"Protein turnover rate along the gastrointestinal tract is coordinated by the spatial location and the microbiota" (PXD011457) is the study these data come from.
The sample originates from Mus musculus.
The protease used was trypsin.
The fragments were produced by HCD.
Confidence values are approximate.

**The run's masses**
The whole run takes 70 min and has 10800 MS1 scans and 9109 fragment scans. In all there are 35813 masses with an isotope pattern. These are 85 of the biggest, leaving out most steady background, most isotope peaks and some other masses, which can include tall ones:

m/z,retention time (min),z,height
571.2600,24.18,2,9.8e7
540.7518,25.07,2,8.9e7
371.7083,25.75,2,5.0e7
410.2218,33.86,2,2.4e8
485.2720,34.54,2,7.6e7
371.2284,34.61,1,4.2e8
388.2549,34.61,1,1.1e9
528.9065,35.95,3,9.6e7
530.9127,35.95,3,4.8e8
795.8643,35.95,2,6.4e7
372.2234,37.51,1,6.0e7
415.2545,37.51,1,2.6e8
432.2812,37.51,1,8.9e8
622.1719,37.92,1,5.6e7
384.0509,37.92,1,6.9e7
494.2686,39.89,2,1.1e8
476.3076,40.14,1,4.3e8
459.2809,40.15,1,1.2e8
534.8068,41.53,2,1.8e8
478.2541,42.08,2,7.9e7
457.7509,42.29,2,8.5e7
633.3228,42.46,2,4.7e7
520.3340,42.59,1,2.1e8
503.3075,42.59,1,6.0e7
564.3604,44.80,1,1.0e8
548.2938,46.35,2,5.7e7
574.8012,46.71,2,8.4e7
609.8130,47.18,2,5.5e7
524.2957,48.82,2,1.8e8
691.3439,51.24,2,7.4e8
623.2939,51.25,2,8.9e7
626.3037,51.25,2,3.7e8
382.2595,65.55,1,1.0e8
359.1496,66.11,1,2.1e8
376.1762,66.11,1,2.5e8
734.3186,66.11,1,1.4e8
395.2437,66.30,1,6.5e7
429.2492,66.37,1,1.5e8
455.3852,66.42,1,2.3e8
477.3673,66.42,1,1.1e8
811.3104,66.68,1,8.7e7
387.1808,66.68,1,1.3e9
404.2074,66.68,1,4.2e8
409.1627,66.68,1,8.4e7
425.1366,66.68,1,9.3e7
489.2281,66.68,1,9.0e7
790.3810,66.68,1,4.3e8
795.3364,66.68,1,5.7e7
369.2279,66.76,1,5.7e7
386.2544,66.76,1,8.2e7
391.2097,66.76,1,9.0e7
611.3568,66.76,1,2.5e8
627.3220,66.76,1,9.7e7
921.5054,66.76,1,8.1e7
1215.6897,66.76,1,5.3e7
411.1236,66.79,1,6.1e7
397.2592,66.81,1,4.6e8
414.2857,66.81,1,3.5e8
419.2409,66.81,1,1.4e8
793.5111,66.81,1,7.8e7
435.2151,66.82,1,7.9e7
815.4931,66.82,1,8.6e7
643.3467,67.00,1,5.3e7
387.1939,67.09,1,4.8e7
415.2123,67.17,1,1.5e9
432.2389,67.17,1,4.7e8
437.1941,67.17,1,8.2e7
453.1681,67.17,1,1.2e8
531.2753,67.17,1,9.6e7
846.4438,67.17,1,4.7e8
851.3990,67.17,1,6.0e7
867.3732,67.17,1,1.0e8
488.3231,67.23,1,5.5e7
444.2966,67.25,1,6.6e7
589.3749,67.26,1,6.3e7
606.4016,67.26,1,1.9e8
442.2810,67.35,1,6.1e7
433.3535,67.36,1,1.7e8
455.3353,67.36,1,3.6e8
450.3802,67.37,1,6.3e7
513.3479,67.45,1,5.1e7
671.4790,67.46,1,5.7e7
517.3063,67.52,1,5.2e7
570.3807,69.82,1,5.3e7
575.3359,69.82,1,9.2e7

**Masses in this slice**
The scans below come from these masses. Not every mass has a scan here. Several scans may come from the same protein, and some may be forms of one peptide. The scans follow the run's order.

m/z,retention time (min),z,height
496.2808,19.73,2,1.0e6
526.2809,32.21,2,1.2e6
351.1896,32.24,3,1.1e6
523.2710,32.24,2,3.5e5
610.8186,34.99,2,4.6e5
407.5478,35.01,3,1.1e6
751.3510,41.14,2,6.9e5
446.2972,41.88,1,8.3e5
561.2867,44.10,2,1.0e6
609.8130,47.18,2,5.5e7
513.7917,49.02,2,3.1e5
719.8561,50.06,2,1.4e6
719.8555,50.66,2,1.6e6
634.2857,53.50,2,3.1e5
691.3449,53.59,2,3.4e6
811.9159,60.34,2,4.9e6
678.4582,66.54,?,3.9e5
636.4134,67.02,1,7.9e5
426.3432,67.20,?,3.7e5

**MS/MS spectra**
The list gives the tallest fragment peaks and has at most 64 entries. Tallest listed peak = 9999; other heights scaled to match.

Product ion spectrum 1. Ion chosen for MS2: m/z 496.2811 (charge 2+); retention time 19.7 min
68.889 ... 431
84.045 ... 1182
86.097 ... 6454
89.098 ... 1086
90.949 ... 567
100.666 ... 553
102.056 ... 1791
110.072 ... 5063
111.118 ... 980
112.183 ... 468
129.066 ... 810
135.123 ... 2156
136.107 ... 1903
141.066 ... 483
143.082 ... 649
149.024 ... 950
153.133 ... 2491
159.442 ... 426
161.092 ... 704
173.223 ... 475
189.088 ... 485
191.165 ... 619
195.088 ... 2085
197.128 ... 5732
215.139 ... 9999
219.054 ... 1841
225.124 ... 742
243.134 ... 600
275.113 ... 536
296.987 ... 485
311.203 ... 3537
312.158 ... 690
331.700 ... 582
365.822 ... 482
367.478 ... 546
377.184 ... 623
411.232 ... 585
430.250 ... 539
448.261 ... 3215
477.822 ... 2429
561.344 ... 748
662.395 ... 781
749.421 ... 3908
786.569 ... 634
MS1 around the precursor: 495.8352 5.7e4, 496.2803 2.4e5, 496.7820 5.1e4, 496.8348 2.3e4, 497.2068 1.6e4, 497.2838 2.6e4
Peak annotations:
- y1, 153.133
- y3, 311.203
- y4, 448.261
- y5, 561.344
- y6, 662.395
- y6(2+), 331.700
- y7, 749.421
- b2, 243.134
- y1-H2O, 135.123
- y1-NH3, 136.107
- y4-H2O, 430.250
- b2-H2O, 225.124
- b3-H2O, 312.158
- a1, 102.056
- a2, 215.139
- internal-ST-CO, 161.092
- internal-ST, 189.088
- internal-HG, 195.088
- Imm-E-H2O, 84.045
- Imm-L/I, 86.097
- Imm-H, 110.072
Peptide: ELSTLHGTK(+6.02)
Posterior probability: 99%

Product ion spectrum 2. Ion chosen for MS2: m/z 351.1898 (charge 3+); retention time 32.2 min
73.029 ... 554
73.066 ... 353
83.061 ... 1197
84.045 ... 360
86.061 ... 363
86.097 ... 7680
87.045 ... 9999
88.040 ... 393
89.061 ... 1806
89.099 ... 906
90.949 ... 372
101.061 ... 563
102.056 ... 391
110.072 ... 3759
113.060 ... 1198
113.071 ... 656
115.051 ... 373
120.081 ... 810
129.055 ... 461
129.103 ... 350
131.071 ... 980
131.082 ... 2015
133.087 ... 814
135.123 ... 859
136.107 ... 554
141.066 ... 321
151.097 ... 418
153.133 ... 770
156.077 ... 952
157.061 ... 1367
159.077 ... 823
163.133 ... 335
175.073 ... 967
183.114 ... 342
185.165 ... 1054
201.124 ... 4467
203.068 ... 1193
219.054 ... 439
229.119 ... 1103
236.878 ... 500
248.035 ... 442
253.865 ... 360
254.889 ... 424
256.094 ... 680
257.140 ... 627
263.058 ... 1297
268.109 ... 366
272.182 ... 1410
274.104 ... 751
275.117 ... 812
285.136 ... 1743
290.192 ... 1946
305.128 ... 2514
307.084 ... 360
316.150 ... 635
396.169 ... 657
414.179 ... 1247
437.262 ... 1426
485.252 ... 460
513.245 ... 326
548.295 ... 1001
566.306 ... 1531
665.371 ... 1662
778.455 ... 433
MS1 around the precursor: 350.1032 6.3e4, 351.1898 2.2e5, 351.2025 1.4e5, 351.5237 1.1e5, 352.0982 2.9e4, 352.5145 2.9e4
Peak annotations:
- y1, 153.133
- y2, 290.192
- y3, 437.262
- y4, 566.306
- y5, 665.371
- y6, 778.455
- b2, 159.077
- b3, 274.104
- y1-H2O, 135.123
- y1-NH3, 136.107
- y2-H2O, 272.182
- y4-H2O, 548.295
- b2-H2O, 141.066
- b3-H2O, 256.094
- a2, 131.082
- internal-SDL, 316.150
- internal-EFH-H2O, 396.169
- internal-EFH, 414.179
- internal-VEFH, 513.245
- Imm-E-H2O, 84.045
- Imm-L/I, 86.097
- Imm-D, 88.040
- Imm-E, 102.056
- Imm-H, 110.072
- Imm-F, 120.081
Peptide: ASDLVEFHK(+6.02)
Posterior probability: 99%

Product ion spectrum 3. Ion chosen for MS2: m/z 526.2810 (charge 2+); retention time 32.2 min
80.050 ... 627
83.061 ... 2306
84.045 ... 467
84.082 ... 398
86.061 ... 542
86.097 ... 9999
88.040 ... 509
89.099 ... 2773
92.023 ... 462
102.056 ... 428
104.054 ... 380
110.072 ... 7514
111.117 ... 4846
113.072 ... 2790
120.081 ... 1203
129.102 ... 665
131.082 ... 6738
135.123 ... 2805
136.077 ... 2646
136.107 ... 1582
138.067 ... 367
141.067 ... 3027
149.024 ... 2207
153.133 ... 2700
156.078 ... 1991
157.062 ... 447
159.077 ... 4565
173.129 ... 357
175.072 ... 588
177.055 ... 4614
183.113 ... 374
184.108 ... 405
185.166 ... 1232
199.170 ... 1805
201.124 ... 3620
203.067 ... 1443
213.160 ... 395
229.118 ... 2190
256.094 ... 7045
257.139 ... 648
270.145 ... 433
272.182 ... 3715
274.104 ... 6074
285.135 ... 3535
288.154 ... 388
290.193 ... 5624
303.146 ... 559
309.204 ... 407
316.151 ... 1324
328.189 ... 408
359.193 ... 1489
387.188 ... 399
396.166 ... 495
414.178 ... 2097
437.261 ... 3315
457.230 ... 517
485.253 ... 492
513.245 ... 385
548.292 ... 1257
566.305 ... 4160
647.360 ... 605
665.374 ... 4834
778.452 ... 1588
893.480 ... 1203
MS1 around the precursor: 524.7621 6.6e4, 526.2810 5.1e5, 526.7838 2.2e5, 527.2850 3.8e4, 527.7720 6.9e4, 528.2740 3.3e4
The same neutral mass as scan 2, at another charge and at about the same time. Recurring here: that scan's b2, b3, y1, y2, y3, y4, y5 and y6.
Peak annotations:
- y1, 153.133
- y2, 290.193
- y3, 437.261
- y4, 566.305
- y5, 665.374
- y6, 778.452
- y7, 893.480
- b2, 159.077
- b3, 274.104
- b4, 387.188
- y1-H2O, 135.123
- y1-NH3, 136.107
- y2-H2O, 272.182
- y4-H2O, 548.292
- y5-H2O, 647.360
- b2-H2O, 141.067
- b3-H2O, 256.094
- a2, 131.082
- a4, 359.193
- internal-SD-CO, 175.072
- internal-LV-CO, 185.166
- internal-DL-CO, 201.124
- internal-SD, 203.067
- internal-LV, 213.160
- internal-DL, 229.118
- internal-FH-CO, 257.139
- internal-FH, 285.135
- internal-SDL, 316.151
- internal-DLV, 328.189
- internal-EFH-H2O, 396.166
- internal-EFH, 414.178
- internal-DLVE, 457.230
- internal-VEFH, 513.245
- Imm-E-H2O, 84.045
- Imm-L/I, 86.097
- Imm-D, 88.040
- Imm-E, 102.056
- Imm-H, 110.072
- Imm-F, 120.081
Peptide: ASDLVEFHK(+6.02)
Posterior probability: 99%

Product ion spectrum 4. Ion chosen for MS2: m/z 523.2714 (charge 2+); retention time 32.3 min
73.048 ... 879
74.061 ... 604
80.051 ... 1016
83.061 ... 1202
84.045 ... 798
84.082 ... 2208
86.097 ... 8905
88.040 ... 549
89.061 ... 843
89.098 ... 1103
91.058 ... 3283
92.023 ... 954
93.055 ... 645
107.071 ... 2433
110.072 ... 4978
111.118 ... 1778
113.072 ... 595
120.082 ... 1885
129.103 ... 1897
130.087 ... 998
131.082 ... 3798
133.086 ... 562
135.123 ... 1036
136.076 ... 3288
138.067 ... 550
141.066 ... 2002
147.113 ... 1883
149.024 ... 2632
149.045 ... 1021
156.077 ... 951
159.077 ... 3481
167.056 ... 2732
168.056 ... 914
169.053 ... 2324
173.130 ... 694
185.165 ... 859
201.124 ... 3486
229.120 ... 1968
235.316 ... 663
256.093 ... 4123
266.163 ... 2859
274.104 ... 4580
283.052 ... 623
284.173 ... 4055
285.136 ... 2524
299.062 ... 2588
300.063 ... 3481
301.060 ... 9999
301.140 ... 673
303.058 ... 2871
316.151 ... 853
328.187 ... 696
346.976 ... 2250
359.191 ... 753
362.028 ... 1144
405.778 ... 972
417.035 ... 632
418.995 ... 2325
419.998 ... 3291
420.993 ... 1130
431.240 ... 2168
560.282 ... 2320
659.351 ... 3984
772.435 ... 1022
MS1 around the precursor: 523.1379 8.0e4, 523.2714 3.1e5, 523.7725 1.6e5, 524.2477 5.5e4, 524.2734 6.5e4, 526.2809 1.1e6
Compared with scan 3, the neutral mass is about 6.02 Da lighter. The peaks in common include scan 3's b2 and b3. Shifted by that mass: scan 3's y1 to 147.113, y2 to 284.173, y3 to 431.240, y4 to 560.282, y5 to 659.351.
Peak annotations:
- y1, 147.113
- y2, 284.173
- y3, 431.240
- y4, 560.282
- y5, 659.351
- y6, 772.435
- b2, 159.077
- b3, 274.104
- y1-H2O, 129.103
- y1-NH3, 130.087
- y2-H2O, 266.163
- b2-H2O, 141.066
- b3-H2O, 256.093
- a2, 131.082
- internal-SDL, 316.151
- internal-DLV, 328.187
- Imm-E-H2O, 84.045
- Imm-K-NH3, 84.082
- Imm-L/I, 86.097
- Imm-D, 88.040
- Imm-H, 110.072
- Imm-F, 120.082
Peptide: ASDLVEFHK
Posterior probability: 99%

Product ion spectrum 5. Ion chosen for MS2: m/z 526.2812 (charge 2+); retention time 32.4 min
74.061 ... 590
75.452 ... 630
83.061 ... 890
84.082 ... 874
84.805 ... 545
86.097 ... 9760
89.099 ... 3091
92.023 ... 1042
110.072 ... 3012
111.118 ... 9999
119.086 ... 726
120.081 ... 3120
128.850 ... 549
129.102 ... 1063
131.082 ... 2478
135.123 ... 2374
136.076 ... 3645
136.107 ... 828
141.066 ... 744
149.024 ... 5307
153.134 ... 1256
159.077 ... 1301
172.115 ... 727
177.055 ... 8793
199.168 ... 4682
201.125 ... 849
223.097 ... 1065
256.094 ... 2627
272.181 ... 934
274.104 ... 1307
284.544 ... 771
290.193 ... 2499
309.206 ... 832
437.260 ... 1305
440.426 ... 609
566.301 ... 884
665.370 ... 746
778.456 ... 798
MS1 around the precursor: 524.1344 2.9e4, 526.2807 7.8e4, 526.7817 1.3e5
The same neutral mass as scan 2, at another charge and at about the same time. Shared peaks include that scan's b2, b3, y1, y2, y3, y4, y5 and y6.
Peak annotations:
- y1, 153.134
- y2, 290.193
- y3, 437.260
- y4, 566.301
- y5, 665.370
- y6, 778.456
- b2, 159.077
- b3, 274.104
- y1-H2O, 135.123
- y1-NH3, 136.107
- y2-H2O, 272.181
- b2-H2O, 141.066
- b3-H2O, 256.094
- a2, 131.082
- Imm-L/I, 86.097
- Imm-H, 110.072
- Imm-F, 120.081
Peptide: ASDLVEFHK(+6.02)
Posterior probability: 99%

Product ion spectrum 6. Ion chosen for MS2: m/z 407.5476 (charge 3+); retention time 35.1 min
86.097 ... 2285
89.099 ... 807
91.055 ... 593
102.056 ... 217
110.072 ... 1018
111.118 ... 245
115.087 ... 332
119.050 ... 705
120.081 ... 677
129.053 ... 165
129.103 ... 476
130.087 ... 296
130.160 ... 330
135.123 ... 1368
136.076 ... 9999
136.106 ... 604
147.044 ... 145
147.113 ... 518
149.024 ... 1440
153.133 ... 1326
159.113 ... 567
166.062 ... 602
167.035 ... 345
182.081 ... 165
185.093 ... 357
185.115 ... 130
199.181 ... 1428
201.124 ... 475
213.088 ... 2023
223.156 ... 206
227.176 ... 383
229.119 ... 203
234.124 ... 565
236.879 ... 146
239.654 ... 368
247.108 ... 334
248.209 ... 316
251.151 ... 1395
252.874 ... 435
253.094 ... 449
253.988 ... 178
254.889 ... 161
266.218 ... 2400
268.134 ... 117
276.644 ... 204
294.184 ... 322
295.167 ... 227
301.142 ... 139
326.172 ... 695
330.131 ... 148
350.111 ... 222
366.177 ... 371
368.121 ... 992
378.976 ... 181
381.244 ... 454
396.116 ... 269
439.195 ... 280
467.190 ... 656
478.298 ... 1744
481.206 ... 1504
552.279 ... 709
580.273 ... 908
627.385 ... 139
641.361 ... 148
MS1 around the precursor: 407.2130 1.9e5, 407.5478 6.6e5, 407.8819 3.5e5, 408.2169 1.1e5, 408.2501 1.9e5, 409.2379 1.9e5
Peak annotations:
- y1, 153.133
- y2, 266.218
- y3, 381.244
- y4, 478.298
- y4(2+), 239.654
- y5, 641.361
- b2, 251.151
- b3, 366.177
- b4, 481.206
- b5, 580.273
- y1-H2O, 135.123
- y1-NH3, 136.106
- y2-H2O, 248.209
- a2, 223.156
- a5, 552.279
- internal-PD-CO, 185.093
- internal-DL-CO, 201.124
- internal-PD, 213.088
- internal-DL, 229.119
- internal-HD, 253.094
- internal-PDL, 326.172
- internal-DDV, 330.131
- internal-HDD, 368.121
- internal-HDDV, 467.190
- Imm-L/I, 86.097
- Imm-H, 110.072
- Imm-Y, 136.076
Peptide: IHDDVYPDLK(+6.02)
Posterior probability: 99%

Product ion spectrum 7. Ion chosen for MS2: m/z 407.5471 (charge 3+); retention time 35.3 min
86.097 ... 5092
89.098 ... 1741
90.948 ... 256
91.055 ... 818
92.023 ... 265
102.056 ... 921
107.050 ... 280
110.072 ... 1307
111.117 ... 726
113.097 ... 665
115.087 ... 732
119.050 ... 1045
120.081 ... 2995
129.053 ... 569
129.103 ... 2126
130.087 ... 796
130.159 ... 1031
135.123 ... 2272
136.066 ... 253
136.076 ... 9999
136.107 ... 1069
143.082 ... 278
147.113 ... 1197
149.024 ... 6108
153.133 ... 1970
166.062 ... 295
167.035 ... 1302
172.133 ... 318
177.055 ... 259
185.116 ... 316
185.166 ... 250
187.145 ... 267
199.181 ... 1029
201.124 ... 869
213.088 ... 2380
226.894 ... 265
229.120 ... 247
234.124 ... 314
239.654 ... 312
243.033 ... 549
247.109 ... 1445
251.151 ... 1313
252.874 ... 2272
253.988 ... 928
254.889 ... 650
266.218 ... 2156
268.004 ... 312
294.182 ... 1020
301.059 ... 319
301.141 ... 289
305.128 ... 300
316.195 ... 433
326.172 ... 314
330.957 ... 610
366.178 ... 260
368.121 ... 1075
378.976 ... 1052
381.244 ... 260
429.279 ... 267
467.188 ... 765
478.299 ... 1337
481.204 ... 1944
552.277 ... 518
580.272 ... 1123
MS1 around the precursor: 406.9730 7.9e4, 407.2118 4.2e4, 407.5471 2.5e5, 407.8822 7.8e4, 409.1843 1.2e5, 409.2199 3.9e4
Same precursor as scan 6 and at about the same time. Shared peaks include scan 6's b3, b4, b5, y1, y2, y3, y4 and y4(2+).
Peak annotations:
- y1, 153.133
- y2, 266.218
- y3, 381.244
- y4, 478.299
- y4(2+), 239.654
- b2, 251.151
- b3, 366.178
- b4, 481.204
- b5, 580.272
- y1-H2O, 135.123
- y1-NH3, 136.107
- a5, 552.277
- internal-PDL, 326.172
- internal-HDD, 368.121
- internal-HDDV, 467.188
- Imm-L/I, 86.097
- Imm-H, 110.072
- Imm-Y, 136.076
Peptide: IHDDVYPDLK(+6.02)
Posterior probability: 99%

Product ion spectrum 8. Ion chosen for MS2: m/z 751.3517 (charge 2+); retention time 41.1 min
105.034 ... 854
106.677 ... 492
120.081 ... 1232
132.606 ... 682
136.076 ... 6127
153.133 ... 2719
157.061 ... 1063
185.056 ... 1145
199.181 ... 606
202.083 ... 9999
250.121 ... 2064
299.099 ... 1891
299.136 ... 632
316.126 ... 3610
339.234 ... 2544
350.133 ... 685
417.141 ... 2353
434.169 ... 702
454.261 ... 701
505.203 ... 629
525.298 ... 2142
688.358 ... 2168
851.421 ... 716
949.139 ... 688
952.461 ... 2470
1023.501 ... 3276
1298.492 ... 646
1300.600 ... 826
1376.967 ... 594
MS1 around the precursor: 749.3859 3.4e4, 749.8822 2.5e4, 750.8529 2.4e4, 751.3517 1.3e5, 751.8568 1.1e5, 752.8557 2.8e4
Peak annotations:
- y1, 153.133
- y3, 339.234
- y4, 454.261
- y5, 525.298
- y6, 688.358
- y7, 851.421
- y8, 952.461
- y9, 1023.501
- y11, 1300.600
- b2, 202.083
- b3, 316.126
- b2-NH3, 185.056
- b3-NH3, 299.099
- internal-YAD, 350.133
- Imm-Y, 136.076
Peptide: SNNYATYYADSVK(+6.02)
Posterior probability: 99%

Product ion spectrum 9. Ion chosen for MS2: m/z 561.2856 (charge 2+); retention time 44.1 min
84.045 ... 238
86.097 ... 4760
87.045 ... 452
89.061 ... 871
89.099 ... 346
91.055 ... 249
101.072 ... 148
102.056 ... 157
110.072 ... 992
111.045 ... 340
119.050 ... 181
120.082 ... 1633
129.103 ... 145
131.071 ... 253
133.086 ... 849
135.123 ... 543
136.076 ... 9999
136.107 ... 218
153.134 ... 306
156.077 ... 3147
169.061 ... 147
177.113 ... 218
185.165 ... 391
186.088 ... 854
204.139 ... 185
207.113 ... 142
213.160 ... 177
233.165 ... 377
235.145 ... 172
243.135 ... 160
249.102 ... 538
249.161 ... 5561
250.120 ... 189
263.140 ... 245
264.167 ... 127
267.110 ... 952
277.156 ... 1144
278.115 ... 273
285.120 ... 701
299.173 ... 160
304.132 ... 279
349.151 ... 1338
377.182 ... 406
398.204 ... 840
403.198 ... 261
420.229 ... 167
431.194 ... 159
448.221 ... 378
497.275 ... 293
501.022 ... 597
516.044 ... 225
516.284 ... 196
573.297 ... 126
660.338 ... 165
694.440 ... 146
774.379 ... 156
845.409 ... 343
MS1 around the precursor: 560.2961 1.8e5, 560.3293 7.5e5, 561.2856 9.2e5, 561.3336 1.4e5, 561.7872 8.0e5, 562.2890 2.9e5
Peak annotations:
- y1, 156.077
- y2, 285.120
- y3, 398.204
- y4, 497.275
- y5, 660.338
- y6, 774.379
- y7, 845.409
- b2, 277.156
- y2-H2O, 267.110
- a2, 249.161
- internal-VL-CO, 185.165
- internal-AN, 186.088
- internal-VL, 213.160
- internal-YV-CO, 235.145
- internal-LE, 243.135
- internal-NY-CO, 250.120
- internal-YV, 263.140
- internal-NY, 278.115
- internal-IAN, 299.173
- internal-ANY, 349.151
- internal-NYV, 377.182
- internal-ANYV, 448.221
- Imm-E-H2O, 84.045
- Imm-L/I, 86.097
- Imm-E, 102.056
- Imm-H, 110.072
- Imm-Y, 136.076
Peptide: YIANYVLEH
Posterior probability: 99%

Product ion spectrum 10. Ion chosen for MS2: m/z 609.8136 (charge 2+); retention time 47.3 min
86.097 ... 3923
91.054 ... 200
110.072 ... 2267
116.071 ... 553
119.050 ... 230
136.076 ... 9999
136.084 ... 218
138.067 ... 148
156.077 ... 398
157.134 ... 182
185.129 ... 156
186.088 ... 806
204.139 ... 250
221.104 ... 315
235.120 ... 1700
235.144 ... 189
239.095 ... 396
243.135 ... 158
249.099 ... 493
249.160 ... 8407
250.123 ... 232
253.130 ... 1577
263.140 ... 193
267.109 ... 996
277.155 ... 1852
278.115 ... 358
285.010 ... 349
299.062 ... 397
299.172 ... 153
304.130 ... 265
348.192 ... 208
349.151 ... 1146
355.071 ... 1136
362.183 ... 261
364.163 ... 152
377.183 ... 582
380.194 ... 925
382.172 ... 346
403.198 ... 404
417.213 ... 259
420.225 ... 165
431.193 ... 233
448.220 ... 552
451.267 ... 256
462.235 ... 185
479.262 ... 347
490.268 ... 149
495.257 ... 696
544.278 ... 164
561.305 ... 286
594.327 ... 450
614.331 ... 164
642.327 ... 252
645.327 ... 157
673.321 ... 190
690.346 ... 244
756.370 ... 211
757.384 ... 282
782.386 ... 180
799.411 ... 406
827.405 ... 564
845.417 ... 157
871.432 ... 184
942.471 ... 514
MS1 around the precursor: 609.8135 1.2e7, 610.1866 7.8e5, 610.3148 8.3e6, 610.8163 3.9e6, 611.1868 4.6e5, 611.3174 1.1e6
Relative to scan 9, this peptide measures about 97.06 Da heavier. Shared peaks include that scan's b2. Shifted by that mass: that scan's y1 to 253.130 (y2 here), y2 to 382.172 (y3 here), y3 to 495.257 (y4 here), y4 to 594.327 (y5 here), y5 to 757.384 (y6 here).
Peak annotations:
- y1, 116.071
- y2, 253.130
- y3, 382.172
- y4, 495.257
- y5, 594.327
- y6, 757.384
- y7, 871.432
- y8, 942.471
- b2, 277.155
- b3, 348.192
- b4, 462.235
- y2-H2O, 235.120
- y3-H2O, 364.163
- a2, 249.160
- internal-IA-CO, 157.134
- internal-IA, 185.129
- internal-AN, 186.088
- internal-YV-CO, 235.144
- internal-LE, 243.135
- internal-EH-H2O, 249.099
- internal-YV, 263.140
- internal-EH, 267.109
- internal-NY, 278.115
- internal-IAN, 299.172
- internal-ANY, 349.151
- internal-LEH-H2O, 362.183
- internal-NYV, 377.183
- internal-LEH, 380.194
- internal-ANYV, 448.220
- internal-VLEH, 479.262
- internal-NYVL, 490.268
- Imm-L/I, 86.097
- Imm-H, 110.072
- Imm-Y, 136.076
Peptide: YIANYVLEHP
Posterior probability: 99%

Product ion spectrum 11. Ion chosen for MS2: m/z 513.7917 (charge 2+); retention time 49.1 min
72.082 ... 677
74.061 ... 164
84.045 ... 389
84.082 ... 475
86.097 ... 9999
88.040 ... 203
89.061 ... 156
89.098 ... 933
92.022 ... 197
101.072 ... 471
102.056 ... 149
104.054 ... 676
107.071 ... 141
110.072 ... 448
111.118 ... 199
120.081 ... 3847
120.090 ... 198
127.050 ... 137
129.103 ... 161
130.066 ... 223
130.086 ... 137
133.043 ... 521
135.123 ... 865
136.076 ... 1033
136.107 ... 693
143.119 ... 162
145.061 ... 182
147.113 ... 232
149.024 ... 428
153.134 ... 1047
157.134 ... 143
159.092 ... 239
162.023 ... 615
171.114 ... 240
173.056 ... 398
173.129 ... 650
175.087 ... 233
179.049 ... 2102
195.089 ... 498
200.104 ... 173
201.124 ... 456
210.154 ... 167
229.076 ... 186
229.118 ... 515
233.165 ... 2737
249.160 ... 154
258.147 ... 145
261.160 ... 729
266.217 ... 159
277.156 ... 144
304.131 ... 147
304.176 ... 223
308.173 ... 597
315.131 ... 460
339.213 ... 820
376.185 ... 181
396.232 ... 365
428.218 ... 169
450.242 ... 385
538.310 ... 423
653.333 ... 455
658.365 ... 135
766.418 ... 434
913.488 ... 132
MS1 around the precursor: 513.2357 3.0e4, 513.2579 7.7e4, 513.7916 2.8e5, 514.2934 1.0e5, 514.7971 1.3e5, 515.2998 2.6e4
Peak annotations:
- y1, 153.134
- y2, 339.213
- y4, 538.310
- y5, 653.333
- y6, 766.418
- y7, 913.488
- b2, 261.160
- y1-H2O, 135.123
- y1-NH3, 136.107
- y3-NH3, 450.242
- a2, 233.165
- internal-AQ, 200.104
- internal-ID-CO, 201.124
- internal-ID, 229.118
- internal-DAQ, 315.131
- internal-FID, 376.185
- internal-IDAQ, 428.218
- Imm-Q-NH3, 84.045
- Imm-L/I, 86.097
- Imm-D, 88.040
- Imm-Q, 101.072
- Imm-F, 120.081
- Imm-W, 159.092
Peptide: IFIDAQWK(+6.02)
Posterior probability: 99%

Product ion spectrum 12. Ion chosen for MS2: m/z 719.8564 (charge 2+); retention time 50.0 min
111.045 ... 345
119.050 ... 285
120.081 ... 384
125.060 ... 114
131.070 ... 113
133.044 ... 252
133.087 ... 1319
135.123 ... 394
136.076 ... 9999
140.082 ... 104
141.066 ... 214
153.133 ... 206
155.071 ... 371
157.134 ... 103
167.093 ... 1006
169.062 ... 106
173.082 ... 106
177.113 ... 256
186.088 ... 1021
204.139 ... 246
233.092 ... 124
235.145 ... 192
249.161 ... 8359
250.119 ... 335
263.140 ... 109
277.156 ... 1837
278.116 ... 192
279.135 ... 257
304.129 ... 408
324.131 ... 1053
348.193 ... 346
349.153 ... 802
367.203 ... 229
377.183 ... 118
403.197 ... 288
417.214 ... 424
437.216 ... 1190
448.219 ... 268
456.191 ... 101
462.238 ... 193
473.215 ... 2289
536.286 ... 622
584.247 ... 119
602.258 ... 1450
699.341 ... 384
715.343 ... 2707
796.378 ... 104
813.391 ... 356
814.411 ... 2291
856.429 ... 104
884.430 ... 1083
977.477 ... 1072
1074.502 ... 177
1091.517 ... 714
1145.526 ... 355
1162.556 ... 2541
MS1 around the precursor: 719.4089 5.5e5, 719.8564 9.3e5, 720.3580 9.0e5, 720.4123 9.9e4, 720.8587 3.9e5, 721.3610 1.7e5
Against scan 10, this peptide measures about 220.09 Da heavier. The peaks in common include scan 10's b2, b3 and b4. Shifted by that mass: that scan's y2 to 473.215 (y3 here), y3 to 602.258 (y4 here), y4 to 715.343 (y5 here), y5 to 814.411 (y6 here), y6 to 977.477 (y7 here).
Peak annotations:
- y2, 279.135
- y3, 473.215
- y4, 602.258
- y5, 715.343
- y6, 814.411
- y7, 977.477
- y8, 1091.517
- y9, 1162.556
- b2, 277.156
- b3, 348.193
- b4, 462.238
- y4-H2O, 584.247
- y8-NH3, 1074.502
- y9-NH3, 1145.526
- a2, 249.161
- internal-AN, 186.088
- internal-YV-CO, 235.145
- internal-NY-CO, 250.119
- internal-YV, 263.140
- internal-NY, 278.116
- internal-EH(+57.02), 324.131
- internal-ANY, 349.153
- internal-NYV, 377.183
- internal-LEH(+57.02), 437.216
- internal-ANYV, 448.219
- internal-VLEH(+57.02), 536.286
- Imm-Y, 136.076
Peptide: YIANYVLEH(+57.02)PY
Posterior probability: 75%

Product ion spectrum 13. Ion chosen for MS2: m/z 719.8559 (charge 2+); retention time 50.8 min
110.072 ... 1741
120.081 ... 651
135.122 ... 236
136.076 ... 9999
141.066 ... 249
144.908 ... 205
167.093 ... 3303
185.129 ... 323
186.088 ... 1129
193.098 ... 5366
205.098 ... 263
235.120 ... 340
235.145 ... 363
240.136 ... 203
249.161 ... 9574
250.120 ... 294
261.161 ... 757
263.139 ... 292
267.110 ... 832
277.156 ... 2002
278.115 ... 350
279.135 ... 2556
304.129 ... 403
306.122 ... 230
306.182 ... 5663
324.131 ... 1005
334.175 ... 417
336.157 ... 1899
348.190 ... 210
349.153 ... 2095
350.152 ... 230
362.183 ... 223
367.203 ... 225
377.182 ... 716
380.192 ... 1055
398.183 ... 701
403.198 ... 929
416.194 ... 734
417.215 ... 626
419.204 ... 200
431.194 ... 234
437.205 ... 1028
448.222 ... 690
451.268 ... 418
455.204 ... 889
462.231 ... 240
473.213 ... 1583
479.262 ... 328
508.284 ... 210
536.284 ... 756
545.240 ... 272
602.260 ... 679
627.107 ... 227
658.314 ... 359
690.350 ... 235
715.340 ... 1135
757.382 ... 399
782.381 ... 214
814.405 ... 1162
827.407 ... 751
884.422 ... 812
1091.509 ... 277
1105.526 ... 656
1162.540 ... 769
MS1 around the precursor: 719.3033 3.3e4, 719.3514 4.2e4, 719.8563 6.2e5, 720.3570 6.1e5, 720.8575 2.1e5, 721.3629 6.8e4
Compared with scan 10, this peptide measures about 220.08 Da heavier. Shared peaks include that scan's b2, b3 and b4. Moved by the same mass: that scan's y2 to 473.213 (y3 here), y3 to 602.260 (y4 here), y4 to 715.340 (y5 here), y5 to 814.405 (y6 here), y7 to 1091.509 (y8 here).
Peak annotations:
- y2, 279.135
- y3, 473.213
- y4, 602.260
- y5, 715.340
- y6, 814.405
- y8, 1091.509
- y9, 1162.540
- b2, 277.156
- b3, 348.190
- b4, 462.231
- y3-H2O, 455.204
- a2, 249.161
- internal-IA, 185.129
- internal-AN, 186.088
- internal-YV-CO, 235.145
- internal-YV, 263.139
- internal-NY, 278.115
- internal-EH(+57.02), 324.131
- internal-NYV, 377.182
- internal-VLEH(+57.02), 536.284
- Imm-H, 110.072
- Imm-Y, 136.076
Peptide: YIANYVLEH(+57.02)PY
Posterior probability: 70%

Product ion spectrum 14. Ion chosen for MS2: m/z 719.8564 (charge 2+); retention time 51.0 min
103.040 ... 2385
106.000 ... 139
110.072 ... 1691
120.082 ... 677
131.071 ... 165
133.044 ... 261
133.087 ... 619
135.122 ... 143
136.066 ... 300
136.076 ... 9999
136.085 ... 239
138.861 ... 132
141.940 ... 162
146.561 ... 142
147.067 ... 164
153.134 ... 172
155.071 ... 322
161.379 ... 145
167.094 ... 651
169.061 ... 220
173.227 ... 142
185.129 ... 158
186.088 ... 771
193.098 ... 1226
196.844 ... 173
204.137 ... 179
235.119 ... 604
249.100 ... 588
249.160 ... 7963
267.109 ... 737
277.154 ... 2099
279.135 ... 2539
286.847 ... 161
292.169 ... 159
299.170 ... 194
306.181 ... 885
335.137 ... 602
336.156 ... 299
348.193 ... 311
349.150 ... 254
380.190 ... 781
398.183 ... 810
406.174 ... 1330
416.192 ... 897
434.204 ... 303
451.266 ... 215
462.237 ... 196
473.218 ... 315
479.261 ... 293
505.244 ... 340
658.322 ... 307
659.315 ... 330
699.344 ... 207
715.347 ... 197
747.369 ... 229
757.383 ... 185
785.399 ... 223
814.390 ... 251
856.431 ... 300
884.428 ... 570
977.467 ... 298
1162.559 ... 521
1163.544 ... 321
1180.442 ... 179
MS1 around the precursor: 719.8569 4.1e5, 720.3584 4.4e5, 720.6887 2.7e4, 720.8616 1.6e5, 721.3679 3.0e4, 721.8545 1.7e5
Peak annotations:
- y2, 279.135
- y3, 416.192
- y5, 715.347
- y7, 977.467
- y9, 1162.559
- b2, 277.154
- b3, 348.193
- b4, 462.237
- y3-H2O, 398.183
- a2, 249.160
- internal-IA, 185.129
- internal-AN, 186.088
- internal-HP, 235.119
- internal-ANY, 349.150
- Imm-H, 110.072
- Imm-Y, 136.076
Peptide: YIANYVLE(+57.02)HPY
Posterior probability: 35%
Could also be: YIANYVLEH(+57.02)PY [15%]
These differ only in where the modification sits.

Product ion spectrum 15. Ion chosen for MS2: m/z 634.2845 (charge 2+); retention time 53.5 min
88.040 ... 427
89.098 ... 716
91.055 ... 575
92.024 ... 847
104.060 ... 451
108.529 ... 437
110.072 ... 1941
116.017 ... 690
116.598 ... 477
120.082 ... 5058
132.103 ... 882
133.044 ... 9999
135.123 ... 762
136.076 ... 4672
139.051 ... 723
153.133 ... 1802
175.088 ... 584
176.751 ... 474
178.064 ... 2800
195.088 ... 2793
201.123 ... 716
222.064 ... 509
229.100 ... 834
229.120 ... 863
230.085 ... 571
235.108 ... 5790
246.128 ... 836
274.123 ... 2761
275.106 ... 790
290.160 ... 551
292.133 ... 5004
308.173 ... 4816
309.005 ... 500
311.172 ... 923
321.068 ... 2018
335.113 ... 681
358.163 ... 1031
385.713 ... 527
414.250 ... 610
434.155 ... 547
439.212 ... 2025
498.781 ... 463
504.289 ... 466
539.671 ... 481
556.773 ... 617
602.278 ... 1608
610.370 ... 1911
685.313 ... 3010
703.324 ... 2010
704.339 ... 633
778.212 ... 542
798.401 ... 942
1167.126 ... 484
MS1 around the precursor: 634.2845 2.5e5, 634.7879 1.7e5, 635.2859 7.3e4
Peak annotations:
- y1, 132.103
- y2, 292.133
- b2, 195.088
- b3, 308.173
- b4, 439.212
- b5, 602.278
- b6, 703.324
- y2-H2O, 274.123
- y3-H2O, 434.155
- b3-H2O, 290.160
- b6-H2O, 685.313
- b7-H2O, 798.401
- Imm-H, 110.072
- Imm-C(cam), 133.044
- Imm-Y, 136.076
Peptide: GHLMYTLC(+57.02)C(+57.02)L
Posterior probability: 99%

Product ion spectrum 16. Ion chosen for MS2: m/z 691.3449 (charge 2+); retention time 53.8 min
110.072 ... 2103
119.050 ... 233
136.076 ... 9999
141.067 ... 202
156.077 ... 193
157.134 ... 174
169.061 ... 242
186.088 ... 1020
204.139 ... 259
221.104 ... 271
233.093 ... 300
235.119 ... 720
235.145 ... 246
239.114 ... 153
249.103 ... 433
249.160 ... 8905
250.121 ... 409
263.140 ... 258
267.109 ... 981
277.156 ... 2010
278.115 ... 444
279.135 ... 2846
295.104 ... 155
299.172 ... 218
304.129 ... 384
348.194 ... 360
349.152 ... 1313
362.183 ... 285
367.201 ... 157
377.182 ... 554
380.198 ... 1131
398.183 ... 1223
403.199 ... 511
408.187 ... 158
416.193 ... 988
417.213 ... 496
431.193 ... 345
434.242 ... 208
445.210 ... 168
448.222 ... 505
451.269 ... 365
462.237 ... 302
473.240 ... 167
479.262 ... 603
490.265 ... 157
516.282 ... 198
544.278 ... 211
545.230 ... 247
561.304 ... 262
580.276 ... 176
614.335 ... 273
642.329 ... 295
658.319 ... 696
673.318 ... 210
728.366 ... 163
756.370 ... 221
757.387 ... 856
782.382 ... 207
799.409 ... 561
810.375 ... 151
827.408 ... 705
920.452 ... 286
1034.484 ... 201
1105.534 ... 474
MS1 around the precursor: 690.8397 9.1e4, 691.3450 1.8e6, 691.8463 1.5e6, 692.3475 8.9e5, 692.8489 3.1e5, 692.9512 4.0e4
Relative to scan 10, the neutral mass is about 163.06 Da heavier. The peaks in common include scan 10's b2, b3 and b4. Shifted by that mass: scan 10's y1 to 279.135 (y2 here), y2 to 416.193 (y3 here), y3 to 545.230 (y4 here), y4 to 658.319 (y5 here), y5 to 757.387 (y6 here).
Peak annotations:
- y2, 279.135
- y3, 416.193
- y4, 545.230
- y5, 658.319
- y6, 757.387
- y7, 920.452
- y8, 1034.484
- y9, 1105.534
- b2, 277.156
- b3, 348.194
- b4, 462.237
- y3-H2O, 398.183
- b4-NH3, 445.210
- a2, 249.160
- a4, 434.242
- internal-AN, 186.088
- internal-HP, 235.119
- internal-YV-CO, 235.145
- internal-EH-CO, 239.114
- internal-NY-CO, 250.121
- internal-YV, 263.140
- internal-EH, 267.109
- internal-NY, 278.115
- internal-IAN, 299.172
- internal-ANY, 349.152
- internal-NYV, 377.182
- internal-ANYV, 448.222
- internal-VLEH, 479.262
- internal-NYVL, 490.265
- Imm-H, 110.072
- Imm-Y, 136.076
Peptide: YIANYVLEHPY
Posterior probability: 99%

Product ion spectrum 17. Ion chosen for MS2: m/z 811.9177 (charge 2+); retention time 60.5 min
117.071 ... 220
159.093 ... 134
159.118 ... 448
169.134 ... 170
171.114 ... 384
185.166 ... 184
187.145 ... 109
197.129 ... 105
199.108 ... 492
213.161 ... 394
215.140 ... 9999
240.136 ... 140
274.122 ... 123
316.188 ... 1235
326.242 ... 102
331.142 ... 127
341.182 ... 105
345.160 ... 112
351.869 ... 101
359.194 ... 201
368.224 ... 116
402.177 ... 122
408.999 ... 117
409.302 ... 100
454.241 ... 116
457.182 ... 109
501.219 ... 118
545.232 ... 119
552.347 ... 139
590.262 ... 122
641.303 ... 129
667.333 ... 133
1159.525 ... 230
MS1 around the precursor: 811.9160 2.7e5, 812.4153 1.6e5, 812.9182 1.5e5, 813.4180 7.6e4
Peak annotations: none made
Peptide: no peptide assigned

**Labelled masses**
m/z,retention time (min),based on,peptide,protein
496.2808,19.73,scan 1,ELSTLHGTK(+6.02),Cpb1
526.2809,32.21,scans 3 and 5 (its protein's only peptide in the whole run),ASDLVEFHK(+6.02),Enpp7 (rests on one peptide)
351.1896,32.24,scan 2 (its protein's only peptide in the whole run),ASDLVEFHK(+6.02),Enpp7 (rests on one peptide)
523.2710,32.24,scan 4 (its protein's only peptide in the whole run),ASDLVEFHK,Enpp7 (rests on one peptide)
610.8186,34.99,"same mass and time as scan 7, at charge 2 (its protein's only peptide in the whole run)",IHDDVYPDLK(+6.02),CAR-like soluble protein (Q1RME4) (rests on one peptide)
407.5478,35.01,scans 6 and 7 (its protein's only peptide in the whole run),IHDDVYPDLK(+6.02),CAR-like soluble protein (Q1RME4) (rests on one peptide)
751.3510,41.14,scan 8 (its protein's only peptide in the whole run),SNNYATYYADSVK(+6.02),Anti-lipoteichoic acid heavy chain variable region (Q2VT26) (rests on one peptide)
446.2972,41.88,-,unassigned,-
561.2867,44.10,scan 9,YIANYVLEH,Cpb1
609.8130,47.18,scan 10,YIANYVLEHP,Cpb1
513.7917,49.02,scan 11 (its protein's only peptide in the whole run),IFIDAQWK(+6.02),Ugt1a7 (rests on one peptide)
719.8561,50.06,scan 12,YIANYVLEH(+57.02)PY (uncertain),"Cpb1, if the peptide is right"
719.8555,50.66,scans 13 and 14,YIANYVLEH(+57.02)PY (uncertain),"Cpb1, if the peptide is right"
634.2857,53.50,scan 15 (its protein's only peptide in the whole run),GHLMYTLC(+57.02)C(+57.02)L,Defa26 (rests on one peptide)
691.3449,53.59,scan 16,YIANYVLEHPY,Cpb1
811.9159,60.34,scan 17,unassigned,-
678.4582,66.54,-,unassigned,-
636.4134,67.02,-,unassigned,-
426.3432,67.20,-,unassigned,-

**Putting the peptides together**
- Scans 1, 9, 10 and 16: 4 peptides of Carboxypeptidase B (Cpb1, B2RS76). These scans cover residues 335-343 and 405-415 of its 415 residues. Scans 12, 13 and 14 may belong here too.